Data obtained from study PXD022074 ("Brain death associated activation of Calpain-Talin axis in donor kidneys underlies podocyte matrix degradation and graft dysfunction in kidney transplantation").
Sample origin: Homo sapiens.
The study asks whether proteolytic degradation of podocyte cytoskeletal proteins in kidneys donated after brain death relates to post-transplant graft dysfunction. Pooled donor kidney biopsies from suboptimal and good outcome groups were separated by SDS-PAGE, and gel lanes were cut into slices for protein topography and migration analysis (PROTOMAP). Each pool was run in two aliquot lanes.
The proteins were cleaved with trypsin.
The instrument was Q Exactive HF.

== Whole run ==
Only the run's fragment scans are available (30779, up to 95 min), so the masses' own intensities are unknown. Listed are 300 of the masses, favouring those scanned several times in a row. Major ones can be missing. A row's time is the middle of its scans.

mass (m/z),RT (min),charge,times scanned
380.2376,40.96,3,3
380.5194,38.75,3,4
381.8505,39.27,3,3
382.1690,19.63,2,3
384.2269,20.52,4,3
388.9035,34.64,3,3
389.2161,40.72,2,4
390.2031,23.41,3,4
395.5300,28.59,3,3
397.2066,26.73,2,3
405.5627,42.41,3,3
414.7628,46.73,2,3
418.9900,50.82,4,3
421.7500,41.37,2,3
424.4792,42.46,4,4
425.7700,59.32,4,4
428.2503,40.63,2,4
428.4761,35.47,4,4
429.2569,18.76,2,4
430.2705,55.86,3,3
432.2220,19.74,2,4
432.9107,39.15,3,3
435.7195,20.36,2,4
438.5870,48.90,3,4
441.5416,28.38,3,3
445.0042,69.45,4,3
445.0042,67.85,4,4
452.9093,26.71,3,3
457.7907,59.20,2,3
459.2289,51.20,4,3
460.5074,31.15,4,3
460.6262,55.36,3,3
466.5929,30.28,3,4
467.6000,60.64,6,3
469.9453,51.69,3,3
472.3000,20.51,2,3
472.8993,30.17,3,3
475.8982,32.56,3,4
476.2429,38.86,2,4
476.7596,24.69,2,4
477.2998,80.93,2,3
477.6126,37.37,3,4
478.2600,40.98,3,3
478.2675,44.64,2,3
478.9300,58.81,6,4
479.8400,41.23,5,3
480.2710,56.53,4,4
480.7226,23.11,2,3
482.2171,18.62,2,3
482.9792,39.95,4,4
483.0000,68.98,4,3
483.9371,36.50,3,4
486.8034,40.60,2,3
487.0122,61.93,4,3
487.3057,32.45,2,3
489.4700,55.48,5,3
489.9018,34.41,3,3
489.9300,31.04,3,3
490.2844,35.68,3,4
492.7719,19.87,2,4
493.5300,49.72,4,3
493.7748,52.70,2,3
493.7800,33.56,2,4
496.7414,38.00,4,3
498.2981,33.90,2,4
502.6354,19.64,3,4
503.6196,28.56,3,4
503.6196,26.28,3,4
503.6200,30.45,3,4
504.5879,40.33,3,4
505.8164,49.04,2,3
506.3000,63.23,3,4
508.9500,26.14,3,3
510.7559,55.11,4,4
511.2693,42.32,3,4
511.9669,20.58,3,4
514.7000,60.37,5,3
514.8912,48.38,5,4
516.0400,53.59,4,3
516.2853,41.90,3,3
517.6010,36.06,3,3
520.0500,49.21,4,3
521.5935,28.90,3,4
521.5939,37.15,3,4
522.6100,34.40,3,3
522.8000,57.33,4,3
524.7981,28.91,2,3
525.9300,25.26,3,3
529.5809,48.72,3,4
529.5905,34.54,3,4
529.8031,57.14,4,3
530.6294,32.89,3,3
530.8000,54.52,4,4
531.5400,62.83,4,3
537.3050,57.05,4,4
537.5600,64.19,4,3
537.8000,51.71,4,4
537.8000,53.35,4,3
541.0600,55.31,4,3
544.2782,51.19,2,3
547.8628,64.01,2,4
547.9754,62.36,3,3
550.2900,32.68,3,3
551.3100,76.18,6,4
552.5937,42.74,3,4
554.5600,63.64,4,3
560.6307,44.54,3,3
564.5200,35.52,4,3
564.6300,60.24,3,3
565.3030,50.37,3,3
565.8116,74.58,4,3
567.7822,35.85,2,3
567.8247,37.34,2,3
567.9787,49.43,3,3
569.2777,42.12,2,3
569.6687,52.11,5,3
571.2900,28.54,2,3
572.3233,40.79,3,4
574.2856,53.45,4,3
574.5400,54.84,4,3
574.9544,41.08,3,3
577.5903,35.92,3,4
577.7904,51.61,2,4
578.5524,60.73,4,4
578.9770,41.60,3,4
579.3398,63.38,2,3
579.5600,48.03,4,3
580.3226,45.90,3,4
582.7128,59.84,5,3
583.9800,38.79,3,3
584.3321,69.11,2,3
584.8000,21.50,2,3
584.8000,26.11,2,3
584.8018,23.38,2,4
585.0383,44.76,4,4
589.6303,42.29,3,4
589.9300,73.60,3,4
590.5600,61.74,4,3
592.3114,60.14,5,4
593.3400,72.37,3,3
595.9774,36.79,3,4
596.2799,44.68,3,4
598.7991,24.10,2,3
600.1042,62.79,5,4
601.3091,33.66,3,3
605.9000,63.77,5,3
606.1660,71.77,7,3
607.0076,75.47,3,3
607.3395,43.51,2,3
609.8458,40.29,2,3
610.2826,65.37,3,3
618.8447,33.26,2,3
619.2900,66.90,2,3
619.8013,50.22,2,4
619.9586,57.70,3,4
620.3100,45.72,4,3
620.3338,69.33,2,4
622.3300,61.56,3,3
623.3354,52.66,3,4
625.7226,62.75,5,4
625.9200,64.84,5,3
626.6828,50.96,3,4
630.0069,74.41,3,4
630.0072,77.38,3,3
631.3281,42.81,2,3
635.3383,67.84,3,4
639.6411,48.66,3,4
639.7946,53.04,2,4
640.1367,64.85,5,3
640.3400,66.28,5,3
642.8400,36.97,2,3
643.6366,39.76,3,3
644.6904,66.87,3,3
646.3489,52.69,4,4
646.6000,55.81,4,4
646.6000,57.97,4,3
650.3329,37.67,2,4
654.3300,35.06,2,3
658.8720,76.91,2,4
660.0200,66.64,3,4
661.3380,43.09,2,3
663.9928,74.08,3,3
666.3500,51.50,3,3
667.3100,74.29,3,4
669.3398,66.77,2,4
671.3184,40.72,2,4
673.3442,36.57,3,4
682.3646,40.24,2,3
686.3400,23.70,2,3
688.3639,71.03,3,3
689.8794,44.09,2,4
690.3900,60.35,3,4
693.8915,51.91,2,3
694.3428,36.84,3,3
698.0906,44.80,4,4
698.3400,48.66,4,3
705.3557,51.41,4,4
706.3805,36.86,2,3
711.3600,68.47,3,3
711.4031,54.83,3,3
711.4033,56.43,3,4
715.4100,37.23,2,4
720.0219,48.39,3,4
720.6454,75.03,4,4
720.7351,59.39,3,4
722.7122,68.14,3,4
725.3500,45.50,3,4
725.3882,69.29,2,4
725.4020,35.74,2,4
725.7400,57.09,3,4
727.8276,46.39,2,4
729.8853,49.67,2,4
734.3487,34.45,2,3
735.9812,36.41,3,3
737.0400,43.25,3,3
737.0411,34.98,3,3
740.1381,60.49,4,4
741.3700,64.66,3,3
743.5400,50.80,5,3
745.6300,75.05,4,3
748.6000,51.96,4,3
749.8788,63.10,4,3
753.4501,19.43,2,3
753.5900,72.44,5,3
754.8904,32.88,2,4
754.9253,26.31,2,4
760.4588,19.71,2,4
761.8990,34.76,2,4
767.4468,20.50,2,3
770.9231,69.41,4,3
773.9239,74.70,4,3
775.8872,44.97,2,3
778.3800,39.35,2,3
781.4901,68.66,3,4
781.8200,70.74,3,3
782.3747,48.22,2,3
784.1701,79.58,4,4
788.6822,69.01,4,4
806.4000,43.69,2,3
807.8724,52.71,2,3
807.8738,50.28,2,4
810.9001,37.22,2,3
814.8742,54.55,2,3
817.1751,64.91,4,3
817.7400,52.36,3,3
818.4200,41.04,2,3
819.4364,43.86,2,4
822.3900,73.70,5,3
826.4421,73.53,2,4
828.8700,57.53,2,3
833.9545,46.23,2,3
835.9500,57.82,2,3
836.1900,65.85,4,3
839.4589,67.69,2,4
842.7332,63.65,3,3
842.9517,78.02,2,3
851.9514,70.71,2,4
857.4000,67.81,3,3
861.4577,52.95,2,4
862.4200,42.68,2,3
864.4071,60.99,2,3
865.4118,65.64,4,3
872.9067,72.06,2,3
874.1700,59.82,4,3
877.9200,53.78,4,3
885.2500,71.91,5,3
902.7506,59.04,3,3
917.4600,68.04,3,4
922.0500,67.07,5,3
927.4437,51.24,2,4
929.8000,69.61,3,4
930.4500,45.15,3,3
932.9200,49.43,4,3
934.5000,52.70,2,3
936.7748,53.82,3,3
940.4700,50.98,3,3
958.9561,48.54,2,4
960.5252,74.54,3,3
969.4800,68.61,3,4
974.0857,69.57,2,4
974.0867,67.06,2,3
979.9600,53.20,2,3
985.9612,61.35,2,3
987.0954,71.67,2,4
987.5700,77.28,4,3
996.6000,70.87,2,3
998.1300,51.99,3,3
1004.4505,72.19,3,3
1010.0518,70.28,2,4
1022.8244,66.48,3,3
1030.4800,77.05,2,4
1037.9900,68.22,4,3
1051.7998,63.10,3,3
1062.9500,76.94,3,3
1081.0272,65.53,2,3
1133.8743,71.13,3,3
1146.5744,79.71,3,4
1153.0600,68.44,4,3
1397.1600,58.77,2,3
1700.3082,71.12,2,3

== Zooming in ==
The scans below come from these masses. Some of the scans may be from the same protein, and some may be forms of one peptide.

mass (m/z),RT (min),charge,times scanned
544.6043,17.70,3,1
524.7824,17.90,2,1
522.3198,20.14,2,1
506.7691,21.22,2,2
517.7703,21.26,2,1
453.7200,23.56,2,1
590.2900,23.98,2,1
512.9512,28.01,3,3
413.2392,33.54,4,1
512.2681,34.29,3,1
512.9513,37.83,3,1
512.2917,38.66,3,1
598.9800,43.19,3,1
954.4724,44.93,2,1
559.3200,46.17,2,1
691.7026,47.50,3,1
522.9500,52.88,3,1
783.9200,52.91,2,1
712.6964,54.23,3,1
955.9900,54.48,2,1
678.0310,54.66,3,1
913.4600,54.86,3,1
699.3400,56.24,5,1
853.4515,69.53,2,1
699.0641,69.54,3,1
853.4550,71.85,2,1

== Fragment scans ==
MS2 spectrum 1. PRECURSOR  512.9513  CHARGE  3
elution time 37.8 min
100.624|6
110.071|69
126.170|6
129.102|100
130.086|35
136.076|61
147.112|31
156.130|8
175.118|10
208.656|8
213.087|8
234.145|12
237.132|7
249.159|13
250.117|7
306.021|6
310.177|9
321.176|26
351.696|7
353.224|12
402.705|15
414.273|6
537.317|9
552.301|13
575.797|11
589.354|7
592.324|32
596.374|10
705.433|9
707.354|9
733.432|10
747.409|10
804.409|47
Labelled peaks: y1-H2O at 129.102, H immonium at 110.071, y8 at 804.409, y1-NH3 at 130.086, y6 at 592.324, y1 at 147.112, y3 at 321.176, y8++ at 402.705, b10++ at 552.301, b4++ at 249.159, y2 at 234.145, y11-H2O++ at 575.797, b6 at 733.432, b5 at 596.374, y7 at 707.354, internal PD at 213.087, internal VH at 237.132
Candidates: {"[+27.9949]-VLKQVHPDTGISSK": "high"}
Source protein: Histone H2B type 1-D (H2BC5, P58876) (or a close relative)

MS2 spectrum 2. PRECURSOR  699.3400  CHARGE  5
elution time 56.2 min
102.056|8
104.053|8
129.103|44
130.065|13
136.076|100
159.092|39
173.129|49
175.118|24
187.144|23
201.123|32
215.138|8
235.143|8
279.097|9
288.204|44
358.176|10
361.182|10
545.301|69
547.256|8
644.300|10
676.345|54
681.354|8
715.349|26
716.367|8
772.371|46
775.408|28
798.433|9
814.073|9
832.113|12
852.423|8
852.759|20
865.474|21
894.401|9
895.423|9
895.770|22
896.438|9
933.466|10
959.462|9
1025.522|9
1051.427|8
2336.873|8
Labelled peaks: nothing assigned
Candidates: none found

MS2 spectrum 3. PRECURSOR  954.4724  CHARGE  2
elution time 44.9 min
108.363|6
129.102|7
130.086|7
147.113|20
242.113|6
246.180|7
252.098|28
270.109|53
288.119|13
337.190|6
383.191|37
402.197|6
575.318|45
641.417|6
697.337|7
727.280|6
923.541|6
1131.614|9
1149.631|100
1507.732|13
Labelled peaks: y10 at 1149.631, b3-H2O at 270.109, y10++ at 575.318, b4-H2O at 383.191, y1 at 147.113, b3 at 288.119, y13 at 1507.732, y10-H2O at 1131.614, y2 at 246.180, y1-NH3 at 130.086, y1-H2O at 129.102, internal SSLN at 402.197, y8 at 923.541
Candidates: {"[+42.0106]-ASSLNEDPEGSRITYVK": "high"}
Source protein: ADP-ribose glycohydrolase OARD1 (OARD1, Q9Y530)

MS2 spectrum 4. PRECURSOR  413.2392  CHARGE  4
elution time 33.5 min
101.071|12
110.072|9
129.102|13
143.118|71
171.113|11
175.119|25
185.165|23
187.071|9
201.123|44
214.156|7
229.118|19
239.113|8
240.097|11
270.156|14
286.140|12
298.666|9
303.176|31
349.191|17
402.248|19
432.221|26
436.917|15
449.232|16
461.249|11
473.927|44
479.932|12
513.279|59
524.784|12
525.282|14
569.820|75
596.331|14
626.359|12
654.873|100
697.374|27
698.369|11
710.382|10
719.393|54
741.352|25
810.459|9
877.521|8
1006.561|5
Labelled peaks: y11++ at 654.873, y9++ at 569.820, y8++ at 513.279, y12++ at 719.393, internal VE-CO at 201.123, y2 at 303.176, y3 at 432.221, y1 at 175.119, y6 at 741.352, a2 at 185.165, internal VE at 229.118, y7++ at 449.232, y11+++ at 436.917, internal VEG at 286.140, Q immonium at 101.071, y10++ at 626.359, y12+++ at 479.932, y12-H2O++ at 710.382, internal EG at 187.071
Candidates: {"IVEGILKRPPDEQR": "very high"}
Source protein: Elongin-B (ELOB, Q15370)
Looks chimeric with: GLQQITGHGGLR, charge 3, m/z 412.90; its peaks: b2 at 171.113, y4 at 402.248, y6 at 596.331, y7 at 697.374, y8 at 810.459

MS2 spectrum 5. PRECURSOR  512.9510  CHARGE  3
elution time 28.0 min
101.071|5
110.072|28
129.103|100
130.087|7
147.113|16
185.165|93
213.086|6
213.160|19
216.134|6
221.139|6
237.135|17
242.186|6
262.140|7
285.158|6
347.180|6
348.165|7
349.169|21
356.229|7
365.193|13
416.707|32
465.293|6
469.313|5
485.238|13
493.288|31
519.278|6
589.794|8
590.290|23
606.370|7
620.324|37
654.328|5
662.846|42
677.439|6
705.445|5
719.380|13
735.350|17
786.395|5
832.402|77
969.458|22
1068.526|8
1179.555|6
Labelled peaks: y1-H2O at 129.103, a2 at 185.165, y8 at 832.402, y12++ at 662.846, y6 at 620.324, y8++ at 416.707, internal KQVH at 493.288, H immonium at 110.072, y11-NH3++ at 590.290, y9 at 969.458, y3 at 349.169, b2 at 213.160, internal VH at 237.135, y7 at 735.350, y1 at 147.113, y9++ at 485.238, internal QVH at 365.193, y13++ at 719.380, y10 at 1068.526, y11-H2O++ at 589.794, y1-NH3 at 130.087, y2 at 262.140, internal KQV at 356.229, y11-NH3 at 1179.555, internal LK at 242.186, internal PD at 213.086, y5 at 519.278, b6 at 705.445, y12-NH3++ at 654.328, Q immonium at 101.071, b4 at 469.313
Candidates: {"VLKQVHPDTGISS[+27.9949]K": "moderate", "VLKQVHPDTGIS[+27.9949]SK": "very low"}
Source protein: Histone H2B type 1-D (H2BC5, P58876) (or a close relative)

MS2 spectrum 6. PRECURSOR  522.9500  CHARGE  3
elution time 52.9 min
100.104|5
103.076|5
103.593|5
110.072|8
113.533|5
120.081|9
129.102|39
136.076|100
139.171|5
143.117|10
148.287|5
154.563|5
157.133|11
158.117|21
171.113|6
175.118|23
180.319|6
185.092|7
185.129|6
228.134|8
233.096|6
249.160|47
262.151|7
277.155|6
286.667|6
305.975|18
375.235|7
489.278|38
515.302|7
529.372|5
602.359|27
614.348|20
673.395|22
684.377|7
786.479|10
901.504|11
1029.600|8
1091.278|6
Labelled peaks: Y immonium at 136.076, a2 at 249.160, y4 at 489.278, y5 at 602.359, y1 at 175.118, y6 at 673.395, internal IA-CO at 157.133, y8 at 901.504, y7 at 786.479, internal IN at 228.134, y9 at 1029.600, y9++ at 515.302, y2 at 262.151, y3 at 375.235, b2 at 277.155, internal IA at 185.129
Candidates: {"YLEMKDIAINISR selected as M+1": "very high"}
Source protein: Biogenesis of lysosome-related organelles complex 1 subunit 2 (BLOC1S2, Q6QNY1)

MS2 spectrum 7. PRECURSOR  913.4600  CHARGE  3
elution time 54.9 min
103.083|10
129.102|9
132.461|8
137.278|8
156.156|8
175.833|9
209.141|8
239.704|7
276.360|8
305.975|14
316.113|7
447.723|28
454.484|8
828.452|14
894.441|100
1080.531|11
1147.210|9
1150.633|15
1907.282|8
Labelled peaks: y8 at 894.441, y8++ at 447.723, b8 at 828.452, y10 at 1080.531, b3 at 316.113
Candidates: {"DAETGKILWQGTEDLSVPGVEHEAR selected as M+1": "low"}
Source protein: Retinal rod rhodopsin-sensitive cGMP 3',5'-cyclic phosphodiesterase subunit delta (PDE6D, O43924), if the peptide is right

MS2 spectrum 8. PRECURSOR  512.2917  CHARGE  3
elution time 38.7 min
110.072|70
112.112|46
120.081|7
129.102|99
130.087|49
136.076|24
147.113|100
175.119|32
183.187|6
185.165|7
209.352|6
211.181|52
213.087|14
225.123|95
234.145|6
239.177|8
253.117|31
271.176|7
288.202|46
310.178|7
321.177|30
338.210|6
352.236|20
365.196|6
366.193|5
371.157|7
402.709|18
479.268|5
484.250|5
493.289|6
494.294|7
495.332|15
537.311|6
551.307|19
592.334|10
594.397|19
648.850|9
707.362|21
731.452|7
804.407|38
Against scan 1, this peptide measures about 1.98 Da lighter. The peaks in common include scan 1's y1, y2, y3, y6, y7, y8 and y8++. Moved by the same mass, divided by the ion's charge: that scan's b5 to 594.397, b6 to 731.452, b10++ to 551.307.
Labelled peaks: y1 at 147.113, y1-H2O at 129.102, H immonium at 110.072, a2 at 211.181, y1-NH3 at 130.087, y8 at 804.407, y3 at 321.177, y7 at 707.362, b10++ at 551.307, b5 at 594.397, y8++ at 402.709, b4 at 495.332, internal PD at 213.087, y6 at 592.334, y12++ at 648.850, b2 at 239.177, internal PDTG at 371.157, b6 at 731.452, internal QVH at 365.196, y2 at 234.145, internal KQVH at 493.289
Candidates: {"[+26.0157]-VLKQVHPDTGISSK": "high"}
Source protein: Histone H2B type 1-D (H2BC5, P58876) (or a close relative)

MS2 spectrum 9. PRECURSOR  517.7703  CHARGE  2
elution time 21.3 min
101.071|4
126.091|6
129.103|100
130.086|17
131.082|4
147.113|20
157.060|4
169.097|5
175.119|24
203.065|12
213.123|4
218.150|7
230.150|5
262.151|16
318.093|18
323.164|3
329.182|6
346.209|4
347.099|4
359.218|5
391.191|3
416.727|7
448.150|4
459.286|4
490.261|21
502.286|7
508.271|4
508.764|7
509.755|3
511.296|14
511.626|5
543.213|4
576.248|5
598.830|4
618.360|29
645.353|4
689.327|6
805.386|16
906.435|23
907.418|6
Labelled peaks: y1-H2O at 129.103, y8 at 906.435, y1 at 147.113, y1-NH3 at 130.086, y7 at 805.386, y2 at 218.150, parent-H2O++ at 508.764, y3-NH3 at 329.182, b6 at 689.327, b5 at 576.248, b2 at 230.150, y3 at 346.209, internal C[+57.0215]DA at 347.099, Q immonium at 101.071, internal TC[+57.0215]DA at 448.150, y6 at 645.353, b2-NH3 at 213.123
Candidates: {"KTC[+57.0215]DALQAK": "very high"}
Source protein: NAD(P) transhydrogenase, mitochondrial (NNT, Q13423)

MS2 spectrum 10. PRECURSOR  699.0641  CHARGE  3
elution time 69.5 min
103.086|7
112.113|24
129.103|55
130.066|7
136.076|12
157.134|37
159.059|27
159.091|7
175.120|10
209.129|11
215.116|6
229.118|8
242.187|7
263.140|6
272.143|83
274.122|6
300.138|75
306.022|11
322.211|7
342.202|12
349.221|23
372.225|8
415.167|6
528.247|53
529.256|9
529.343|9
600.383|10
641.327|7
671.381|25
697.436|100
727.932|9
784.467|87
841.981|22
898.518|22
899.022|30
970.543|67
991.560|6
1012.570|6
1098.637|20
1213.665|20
Labelled peaks: y6 at 697.436, y7 at 784.467, a2 at 272.143, b2 at 300.138, y8 at 970.543, b4 at 528.247, y15++ isotope at 899.022, y11++ at 671.381, a1 at 112.113, y6++ at 349.221, y15++ at 898.518, y14++ at 841.981, y10 at 1213.665, y9 at 1098.637, internal LDI at 342.202, y5 at 600.383, y1 at 175.120, y4 at 529.343, y12++ at 727.932, internal LD at 229.118, internal KDK at 372.225, W immonium at 159.091, internal LK at 242.187, b5 at 641.327, internal C[+57.0215]L at 274.122
Candidates: {"[+26.0157]-IC[+57.0215]LDILKDKWSPALQIR": "high"}
Source protein: Ubiquitin-conjugating enzyme E2 N (UBE2N, P61088)

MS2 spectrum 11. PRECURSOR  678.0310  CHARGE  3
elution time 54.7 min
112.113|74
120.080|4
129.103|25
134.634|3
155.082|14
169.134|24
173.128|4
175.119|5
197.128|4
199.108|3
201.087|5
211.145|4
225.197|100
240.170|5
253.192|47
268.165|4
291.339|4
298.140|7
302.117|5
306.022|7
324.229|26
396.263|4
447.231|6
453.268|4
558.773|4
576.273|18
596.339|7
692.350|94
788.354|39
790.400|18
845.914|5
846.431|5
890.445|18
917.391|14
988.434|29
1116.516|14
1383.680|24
Labelled peaks: a2 at 225.197, y13++ at 692.350, a1 at 112.113, b2 at 253.192, y7 at 788.354, y9 at 988.434, b3 at 324.229, internal PV-CO at 169.134, y13 at 1383.680, y5 at 576.273, y17++ at 890.445, y15++ at 790.400, y8 at 917.391, internal PG at 155.082, y10 at 1116.516, internal AEP at 298.140, internal PGIKAE at 596.339, y4 at 447.231, y1 at 175.119, y16-H2O++ at 845.914, y16-NH3++ at 846.431, internal AE at 201.087, internal PGI at 268.165, y10++ at 558.773, b4 at 453.268, internal PGIK at 396.263, internal PV at 197.128
Candidates: {"[+26.0157]-LLAEPVPGIKAEPDESNAR": "moderate"}
Source protein: Ubiquitin-conjugating enzyme E2 N (UBE2N, P61088) (or a close relative), if the peptide is right

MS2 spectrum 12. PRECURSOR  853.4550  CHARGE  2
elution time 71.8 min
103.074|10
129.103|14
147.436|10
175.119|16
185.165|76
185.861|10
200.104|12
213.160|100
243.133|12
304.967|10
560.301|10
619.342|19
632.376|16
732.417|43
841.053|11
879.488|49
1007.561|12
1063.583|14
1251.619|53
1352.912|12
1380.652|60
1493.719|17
Labelled peaks: b2 at 213.160, a2 at 185.165, y11 at 1380.652, y10 at 1251.619, y7 at 879.488, y6 at 732.417, y5 at 619.342, y12 at 1493.719, y1 at 175.119, internal LE at 243.133, y8 at 1007.561
Candidates: {"VLLES[+27.9949]EQFLTELTR": "high"}
Source protein: Signal recognition particle 14 kDa protein (SRP14, P37108)

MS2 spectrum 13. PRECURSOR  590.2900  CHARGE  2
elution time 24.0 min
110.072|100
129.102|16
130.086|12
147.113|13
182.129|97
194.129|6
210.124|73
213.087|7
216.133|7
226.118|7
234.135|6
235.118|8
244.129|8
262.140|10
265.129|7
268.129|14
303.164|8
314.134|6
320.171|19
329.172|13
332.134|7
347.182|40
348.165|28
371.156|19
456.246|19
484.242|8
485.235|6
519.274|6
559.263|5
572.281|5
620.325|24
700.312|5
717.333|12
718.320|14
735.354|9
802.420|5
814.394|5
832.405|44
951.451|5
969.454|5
Labelled peaks: y5 at 620.325, y1-H2O at 129.102, y1 at 147.113, y1-NH3 at 130.086, y2 at 262.140, y2-H2O at 244.129, y4 at 519.274
Candidates: {"IGTC[+57.0215]QTKEDK": "high"}
Source protein: Inositol 1,4,5-trisphosphate-gated calcium channel ITPR2 (ITPR2, Q14571)

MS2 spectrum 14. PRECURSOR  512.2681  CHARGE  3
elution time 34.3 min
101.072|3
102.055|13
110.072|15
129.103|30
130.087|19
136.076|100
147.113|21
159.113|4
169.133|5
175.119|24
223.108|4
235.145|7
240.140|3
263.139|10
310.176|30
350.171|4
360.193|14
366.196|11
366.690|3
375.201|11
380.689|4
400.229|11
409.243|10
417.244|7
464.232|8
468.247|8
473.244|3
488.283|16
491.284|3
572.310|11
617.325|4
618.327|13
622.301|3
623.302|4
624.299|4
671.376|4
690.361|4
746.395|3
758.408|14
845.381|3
Labelled peaks: Y immonium at 136.076, y1-H2O at 129.103, y2 at 310.176, y1 at 147.113, y1-NH3 at 130.087, y6 at 758.408, E immonium at 102.055, y4 at 572.310, internal VY at 263.139, y3 at 409.243, internal VY-CO at 235.145, y5 at 671.376, internal YSV at 350.171, b6-NH3++ at 380.689, b8-H2O++ at 473.244
Candidates: {"[+26.0157]-SRKESYSVYVYK": "moderate"}
Source protein: Histone H2B type 1-D (H2BC5, P58876) (or a close relative), if the peptide is right

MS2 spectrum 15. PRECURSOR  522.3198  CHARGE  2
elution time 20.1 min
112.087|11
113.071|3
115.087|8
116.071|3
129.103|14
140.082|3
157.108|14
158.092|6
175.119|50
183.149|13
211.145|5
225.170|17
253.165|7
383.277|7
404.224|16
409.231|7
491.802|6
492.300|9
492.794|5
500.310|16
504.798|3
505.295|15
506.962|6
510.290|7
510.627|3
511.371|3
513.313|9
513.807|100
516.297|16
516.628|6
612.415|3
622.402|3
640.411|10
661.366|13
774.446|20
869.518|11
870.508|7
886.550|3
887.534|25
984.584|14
Labelled peaks: parent-NH3++ at 513.807, y1 at 175.119, y7 at 887.534, y6 at 774.446, y3 at 404.224, y1-H2O at 157.108, y5 at 661.366, R-NH3 immonium at 112.087, b7 at 869.518, b5 at 640.411, parent-H2O++ at 513.313, b2-NH3 at 253.165, y7-NH3 at 870.508, b3 at 383.277, y1-NH3 at 158.092, b5-H2O at 622.402, b4 at 511.371, a5 at 612.415
Candidates: {"RIIKETQR": "very high"}
Source protein: Ubiquitin-conjugating enzyme E2 N (UBE2N, P61088) (or a close relative)

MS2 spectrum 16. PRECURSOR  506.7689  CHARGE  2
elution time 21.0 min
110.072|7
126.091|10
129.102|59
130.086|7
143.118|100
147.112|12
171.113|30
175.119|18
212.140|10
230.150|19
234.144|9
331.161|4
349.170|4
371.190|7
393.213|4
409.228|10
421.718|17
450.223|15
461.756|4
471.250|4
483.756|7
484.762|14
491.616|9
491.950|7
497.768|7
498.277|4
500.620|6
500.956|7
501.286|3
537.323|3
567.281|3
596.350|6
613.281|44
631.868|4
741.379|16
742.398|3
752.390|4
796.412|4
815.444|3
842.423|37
Labelled peaks: a2 at 143.118, y1-H2O at 129.102, y5 at 613.281, y7 at 842.423, b2 at 171.113, internal TK at 230.150, y7++ at 421.718, y6 at 741.379, y4 at 450.223, y1 at 147.112, internal TK-H2O at 212.140, y2 at 234.144, y1-NH3 at 130.086, parent-H2O++ at 497.768, y6++ at 371.190, internal TKY at 393.213, y3-H2O at 331.161, y8++ at 471.250, y3 at 349.170
Candidates: {"AVTKYTS[+27.9949]SK": "high"}
Source protein: Histone H2B type 1-D (H2BC5, P58876) (or a close relative)

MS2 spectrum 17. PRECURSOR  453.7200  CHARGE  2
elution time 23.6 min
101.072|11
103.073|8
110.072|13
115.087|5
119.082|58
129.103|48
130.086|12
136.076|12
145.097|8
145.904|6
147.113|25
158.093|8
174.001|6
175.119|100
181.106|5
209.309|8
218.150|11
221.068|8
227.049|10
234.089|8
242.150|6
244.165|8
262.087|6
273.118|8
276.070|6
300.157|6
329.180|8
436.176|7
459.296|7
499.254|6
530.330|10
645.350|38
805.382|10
Against scan 9, this peptide measures about 128.10 Da lighter. Recurring here: that scan's y1, y2, y6 and y7.
Labelled peaks: y1-H2O at 129.103, y6 at 645.350, y1 at 147.113, y1-NH3 at 130.086, y2 at 218.150, Q immonium at 101.072, y5 at 530.330, y7 at 805.382, y3-NH3 at 329.180, a2 at 234.089, y4 at 459.296, internal DAL at 300.157, b2 at 262.087
Candidates: {"TC[+57.0215]DALQAK": "very high"}
Source protein: NAD(P) transhydrogenase, mitochondrial (NNT, Q13423)

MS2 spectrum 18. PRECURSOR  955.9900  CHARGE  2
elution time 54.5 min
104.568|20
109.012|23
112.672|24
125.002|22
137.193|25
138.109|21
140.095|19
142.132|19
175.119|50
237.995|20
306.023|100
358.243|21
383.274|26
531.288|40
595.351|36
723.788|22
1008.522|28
Labelled peaks: nothing assigned
Candidates: none found

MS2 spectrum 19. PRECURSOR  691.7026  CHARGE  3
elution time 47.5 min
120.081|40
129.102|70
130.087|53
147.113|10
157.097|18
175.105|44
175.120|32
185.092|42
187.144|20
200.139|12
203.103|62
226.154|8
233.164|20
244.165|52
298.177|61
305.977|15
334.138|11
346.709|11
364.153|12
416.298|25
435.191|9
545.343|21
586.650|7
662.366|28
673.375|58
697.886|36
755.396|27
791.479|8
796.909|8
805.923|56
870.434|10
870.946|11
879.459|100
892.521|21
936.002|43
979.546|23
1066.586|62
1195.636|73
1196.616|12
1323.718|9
Labelled peaks: y15++ at 879.459, y10 at 1195.636, y9 at 1066.586, b2 at 203.103, b3-H2O at 298.177, y14++ at 805.923, a2 at 175.105, y16++ at 936.002, b2-H2O at 185.092, F immonium at 120.081, y12++ at 697.886, y1 at 175.120, y11++ at 662.366, y13++ at 755.396, y3 at 416.298, y8 at 979.546, y4 at 545.343, y7 at 892.521, internal FTD at 364.153, y3-NH3++ at 200.139, y5++ at 346.709, y15-NH3++ at 870.946, y11 at 1323.718, internal FTDA at 435.191, y6 at 791.479, y14-H2O++ at 796.909
Candidates: {"TTIFTDAKESSTVFELKR": "very high"}
Source protein: Elongin-B (ELOB, Q15370)

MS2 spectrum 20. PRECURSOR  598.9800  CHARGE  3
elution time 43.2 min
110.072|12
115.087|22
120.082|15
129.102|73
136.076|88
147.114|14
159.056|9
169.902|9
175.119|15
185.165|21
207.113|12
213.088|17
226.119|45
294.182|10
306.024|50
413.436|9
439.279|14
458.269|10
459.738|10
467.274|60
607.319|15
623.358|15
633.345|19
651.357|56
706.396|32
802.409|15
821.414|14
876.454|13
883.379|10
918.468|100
Labelled peaks: y8 at 918.468, b5 at 467.274, b7 at 651.357, internal PQ at 226.119, y6 at 706.396, b7-H2O at 633.345, internal PD at 213.088, y5 at 607.319, y1 at 175.119, a7 at 623.358, y7 at 821.414, a5 at 439.279, b9 at 876.454, y8++ at 459.738
Candidates: {"RGPGVPSPQPDVTMLSR selected as M+1": "high"}
Source protein: Biogenesis of lysosome-related organelles complex 1 subunit 1 (BLOC1S1, P78537)

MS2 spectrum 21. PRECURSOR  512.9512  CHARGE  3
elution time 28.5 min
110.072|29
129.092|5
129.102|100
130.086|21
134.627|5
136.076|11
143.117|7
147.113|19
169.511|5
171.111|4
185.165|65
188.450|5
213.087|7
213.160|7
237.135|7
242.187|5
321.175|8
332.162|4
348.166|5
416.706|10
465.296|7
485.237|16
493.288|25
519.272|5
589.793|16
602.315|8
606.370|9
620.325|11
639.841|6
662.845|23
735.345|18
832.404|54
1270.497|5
Labelled peaks: y1-H2O at 129.102, a2 at 185.165, y8 at 832.404, H immonium at 110.072, internal KQVH at 493.288, y12++ at 662.845, y1-NH3 at 130.086, y1 at 147.113, y7 at 735.345, y9++ at 485.237, y11-H2O++ at 589.793, y6 at 620.325, y8++ at 416.706, y6-H2O at 602.315, internal VH at 237.135, internal PD at 213.087, b2 at 213.160, internal GI-CO at 143.117, y5 at 519.272, internal LK at 242.187, internal GI at 171.111
Candidates: {"VLKQVHPDTGIS[+27.9949]SK": "very low", "VLKQVHPDTGISS[+27.9949]K": "very low", "VLKQVHPDT[+27.9949]GISSK": "very low"}
Source protein: Histone H2B type 1-D (H2BC5, P58876) (or a close relative)

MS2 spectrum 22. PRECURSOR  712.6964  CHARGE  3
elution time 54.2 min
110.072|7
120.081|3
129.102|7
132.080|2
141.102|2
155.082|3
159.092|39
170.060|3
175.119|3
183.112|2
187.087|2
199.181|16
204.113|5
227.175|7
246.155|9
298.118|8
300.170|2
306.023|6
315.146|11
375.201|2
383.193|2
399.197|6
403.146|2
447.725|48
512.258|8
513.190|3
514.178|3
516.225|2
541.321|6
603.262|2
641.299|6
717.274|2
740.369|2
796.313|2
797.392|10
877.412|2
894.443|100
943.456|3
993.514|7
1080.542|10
Labelled peaks: y8 at 894.443, y8++ at 447.725, W immonium at 159.092, a2 at 199.181, internal WQ at 315.146, y10 at 1080.542, y7 at 797.392, y2 at 246.155, y4 at 512.258, b2 at 227.175, y9 at 993.514, H immonium at 110.072, y5 at 641.299, b4 at 541.321, y7++ at 399.197, b8 at 943.456, internal PG at 155.082, y1 at 175.119, y8-NH3 at 877.412, internal LW at 300.170, internal GTED at 403.146, internal PGVE at 383.193, y6 at 740.369, y3 at 375.201
Candidates: {"ILWQGTEDLSVPGVEHEAR": "very high"}
Source protein: Retinal rod rhodopsin-sensitive cGMP 3',5'-cyclic phosphodiesterase subunit delta (PDE6D, O43924)

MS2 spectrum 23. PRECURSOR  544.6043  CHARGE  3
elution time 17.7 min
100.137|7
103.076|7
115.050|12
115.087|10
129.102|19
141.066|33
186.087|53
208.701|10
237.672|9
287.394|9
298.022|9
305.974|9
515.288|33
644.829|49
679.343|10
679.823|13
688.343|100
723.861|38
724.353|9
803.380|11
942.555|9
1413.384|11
Labelled peaks: y14++ at 688.343, b3 at 186.087, y13++ at 644.829, y15++ at 723.861, y10++ at 515.288, y1-H2O at 129.102, b2 at 115.050, y14-H2O++ at 679.343
Candidates: {"GGAASGSDSADKKAQGPK": "high"}
Source protein: Peptidyl-prolyl cis-trans isomerase NIMA-interacting 4 (PIN4, Q9Y237)

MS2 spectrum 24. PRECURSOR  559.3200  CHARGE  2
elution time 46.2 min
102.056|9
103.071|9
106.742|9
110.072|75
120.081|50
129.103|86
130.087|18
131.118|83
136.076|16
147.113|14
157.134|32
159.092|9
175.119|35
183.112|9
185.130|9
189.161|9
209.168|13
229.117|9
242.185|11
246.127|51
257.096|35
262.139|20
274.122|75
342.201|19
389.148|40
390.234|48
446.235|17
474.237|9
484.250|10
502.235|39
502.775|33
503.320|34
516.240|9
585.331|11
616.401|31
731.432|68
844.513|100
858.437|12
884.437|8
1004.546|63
Labelled peaks: y7 at 844.513, y1-H2O at 129.103, b2 at 274.122, y6 at 731.432, y8 at 1004.546, a2 at 246.127, y3 at 390.234, internal C[+57.0215]LD at 389.148, b4 at 502.235, y4 at 503.320, y8++ at 502.775, y5 at 616.401, y2 at 262.139, internal LDI at 342.201, y1-NH3 at 130.087, y1 at 147.113, internal LK at 242.185, internal LD at 229.117, a4 at 474.237
Candidates: {"IC[+57.0215]LDILKDK": "very high"}
Source protein: Ubiquitin-conjugating enzyme E2 N (UBE2N, P61088)

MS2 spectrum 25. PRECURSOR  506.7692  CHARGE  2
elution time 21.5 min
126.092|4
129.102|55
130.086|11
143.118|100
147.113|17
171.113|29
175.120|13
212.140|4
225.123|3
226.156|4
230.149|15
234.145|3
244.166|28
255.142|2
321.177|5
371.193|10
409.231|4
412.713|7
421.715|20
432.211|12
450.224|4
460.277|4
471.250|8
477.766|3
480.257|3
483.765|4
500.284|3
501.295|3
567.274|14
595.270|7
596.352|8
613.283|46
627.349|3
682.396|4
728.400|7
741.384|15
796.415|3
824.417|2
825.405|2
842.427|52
The same precursor as scan 16 and at about the same time. A modification may sit on another residue here, which would move the fragments between the two sites. The peaks in common include scan 16's y2, y4, y5, y6, y6++, y7, y7++ and y8++.
Labelled peaks: a2 at 143.118, y1-H2O at 129.102, y7 at 842.427, y5 at 613.283, b2 at 171.113, a3 at 244.166, y7++ at 421.715, y1 at 147.113, y6 at 741.384, internal TK at 230.149, y4-H2O at 432.211, y1-NH3 at 130.086, y6++ at 371.193, y8++ at 471.250, y5-H2O at 595.270, y7-H2O++ at 412.713, y3 at 321.177, y4 at 450.224, internal TK-H2O at 212.140, y2 at 234.145, y7-NH3 at 825.405, y7-H2O at 824.417
Candidates: {"AVTKYT[+27.9949]SSK": "high", "AVTKYTS[+27.9949]SK": "very low"}
Source protein: Histone H2B type 1-D (H2BC5, P58876) (or a close relative)

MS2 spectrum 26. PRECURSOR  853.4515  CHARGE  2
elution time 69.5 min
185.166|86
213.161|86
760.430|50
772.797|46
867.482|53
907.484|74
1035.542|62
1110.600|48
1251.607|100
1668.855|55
Labelled peaks: y10 at 1251.607, a2 at 185.166, b2 at 213.161, y7 at 907.484, y8 at 1035.542, y6 at 760.430
Candidates: {"VLLESEQFLT[+27.9949]ELTR": "very low", "VLLESEQFLTELT[+27.9949]R": "very low"}
Source protein: Signal recognition particle 14 kDa protein (SRP14, P37108), if the peptide is right

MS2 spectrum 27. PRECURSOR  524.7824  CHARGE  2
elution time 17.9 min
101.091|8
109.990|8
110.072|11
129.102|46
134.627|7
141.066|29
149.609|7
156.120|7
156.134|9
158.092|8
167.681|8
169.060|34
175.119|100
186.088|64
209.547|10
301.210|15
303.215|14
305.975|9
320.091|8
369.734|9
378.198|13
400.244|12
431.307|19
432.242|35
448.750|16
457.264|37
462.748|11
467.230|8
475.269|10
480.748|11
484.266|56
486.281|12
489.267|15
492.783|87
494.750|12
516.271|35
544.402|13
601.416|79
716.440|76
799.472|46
Labelled peaks: y1 at 175.119, parent-CH4SO++ at 492.783, y5 at 601.416, y6 at 716.440, b2 at 186.088, y8-CH4SO++ at 457.264, parent-NH3++ at 516.271, y7++ at 432.242, b2-NH3 at 169.060, y3 at 431.307, y8++ at 489.267, y5++ at 301.210, y2 at 303.215, y7-CH4SO++ at 400.244, y8-NH3++ at 480.748, a2 at 158.092, internal M[+15.9949]DG at 320.091
Candidates: {"ANM[+15.9949]DGLKKR": "very high"}
Source protein: Signal recognition particle 14 kDa protein (SRP14, P37108)

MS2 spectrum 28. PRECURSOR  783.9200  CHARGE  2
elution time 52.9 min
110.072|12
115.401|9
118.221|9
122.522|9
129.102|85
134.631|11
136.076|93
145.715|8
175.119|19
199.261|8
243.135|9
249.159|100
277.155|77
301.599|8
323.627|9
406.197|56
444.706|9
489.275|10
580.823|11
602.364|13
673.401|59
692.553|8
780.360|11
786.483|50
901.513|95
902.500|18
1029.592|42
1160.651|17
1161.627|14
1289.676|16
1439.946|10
Labelled peaks: a2 at 249.159, y8 at 901.513, Y immonium at 136.076, b2 at 277.155, y6 at 673.401, b3 at 406.197, y7 at 786.483, y9 at 1029.592, y1 at 175.119, y10 at 1160.651, y11 at 1289.676, y5 at 602.364, b6 at 780.360, y10++ at 580.823, y4 at 489.275, internal LE at 243.135
Candidates: {"YLEMKDIAINISR selected as M+1": "very high"}
Source protein: Biogenesis of lysosome-related organelles complex 1 subunit 2 (BLOC1S2, Q6QNY1)

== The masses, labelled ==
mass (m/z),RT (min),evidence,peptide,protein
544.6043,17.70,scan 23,GGAASGSDSADKKAQGPK,PIN4
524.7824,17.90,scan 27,ANM[+15.9949]DGLKKR,SRP14
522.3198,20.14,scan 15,RIIKETQR,UBE2N (or a close relative)
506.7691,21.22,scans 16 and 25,AVTKYTS[+27.9949]SK,H2BC5 (or a close relative)
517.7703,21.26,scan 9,KTC[+57.0215]DALQAK,NNT
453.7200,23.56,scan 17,TC[+57.0215]DALQAK,NNT
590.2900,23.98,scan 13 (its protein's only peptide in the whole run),IGTC[+57.0215]QTKEDK,ITPR2 (rests on one peptide)
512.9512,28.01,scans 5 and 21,VLKQVHPDTGISS[+27.9949]K (site uncertain),H2BC5 (or a close relative)
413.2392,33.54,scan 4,IVEGILKRPPDEQR,ELOB
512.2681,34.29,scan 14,[+26.0157]-SRKESYSVYVYK (uncertain),"H2BC5 (or a close relative), if the peptide is right"
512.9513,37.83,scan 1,[+27.9949]-VLKQVHPDTGISSK,H2BC5 (or a close relative)
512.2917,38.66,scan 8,[+26.0157]-VLKQVHPDTGISSK,H2BC5 (or a close relative)
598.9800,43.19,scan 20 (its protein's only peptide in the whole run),RGPGVPSPQPDVTMLSR selected as M+1,BLOC1S1 (rests on one peptide)
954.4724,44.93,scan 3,[+42.0106]-ASSLNEDPEGSRITYVK,OARD1
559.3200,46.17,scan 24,IC[+57.0215]LDILKDK,UBE2N
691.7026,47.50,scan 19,TTIFTDAKESSTVFELKR,ELOB
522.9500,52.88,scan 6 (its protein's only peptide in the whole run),YLEMKDIAINISR selected as M+1,BLOC1S2 (rests on one peptide)
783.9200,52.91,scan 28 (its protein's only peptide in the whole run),YLEMKDIAINISR selected as M+1,BLOC1S2 (rests on one peptide)
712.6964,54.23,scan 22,ILWQGTEDLSVPGVEHEAR,PDE6D
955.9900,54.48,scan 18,unknown,-
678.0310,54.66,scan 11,[+26.0157]-LLAEPVPGIKAEPDESNAR (uncertain),"UBE2N (or a close relative), if the peptide is right"
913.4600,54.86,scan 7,DAETGKILWQGTEDLSVPGVEHEAR selected as M+1 (uncertain),"PDE6D, if the peptide is right"
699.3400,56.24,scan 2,unknown,-
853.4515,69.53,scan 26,VLLESEQFLT[+27.9949]ELTR (only a guess),"SRP14, if the peptide is right"
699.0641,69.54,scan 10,[+26.0157]-IC[+57.0215]LDILKDKWSPALQIR,UBE2N
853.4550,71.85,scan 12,VLLES[+27.9949]EQFLTELTR,SRP14

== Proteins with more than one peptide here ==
- Scans 1, 5, 8, 16, 21 and 25: 2 peptides of Histone H2B type 1-D (H2BC5, P58876). These scans cover residues 45-58 and 118-126 of its 126 residues. Each could also come from a close relative. Scan 14 may belong here too.
- Scans 4 and 19: 2 peptides of Elongin-B (ELOB, Q15370). These scans cover residues 12-43 of its 118 residues.
- Scans 9 and 17: 2 peptides of NAD(P) transhydrogenase, mitochondrial (NNT, Q13423). These scans cover residues 1071-1079 of its 1086 residues.
- Scans 10, 15 and 24: 3 peptides of Ubiquitin-conjugating enzyme E2 N (UBE2N, P61088). These scans cover residues 7-14 and 86-102 of its 152 residues. 1 of the peptides could also come from a close relative. Scan 11 may belong here too.
- Scans 12 and 27: 2 peptides of Signal recognition particle 14 kDa protein (SRP14, P37108). These scans cover residues 2-15 and 89-97 of its 136 residues. Scan 26 may belong here too.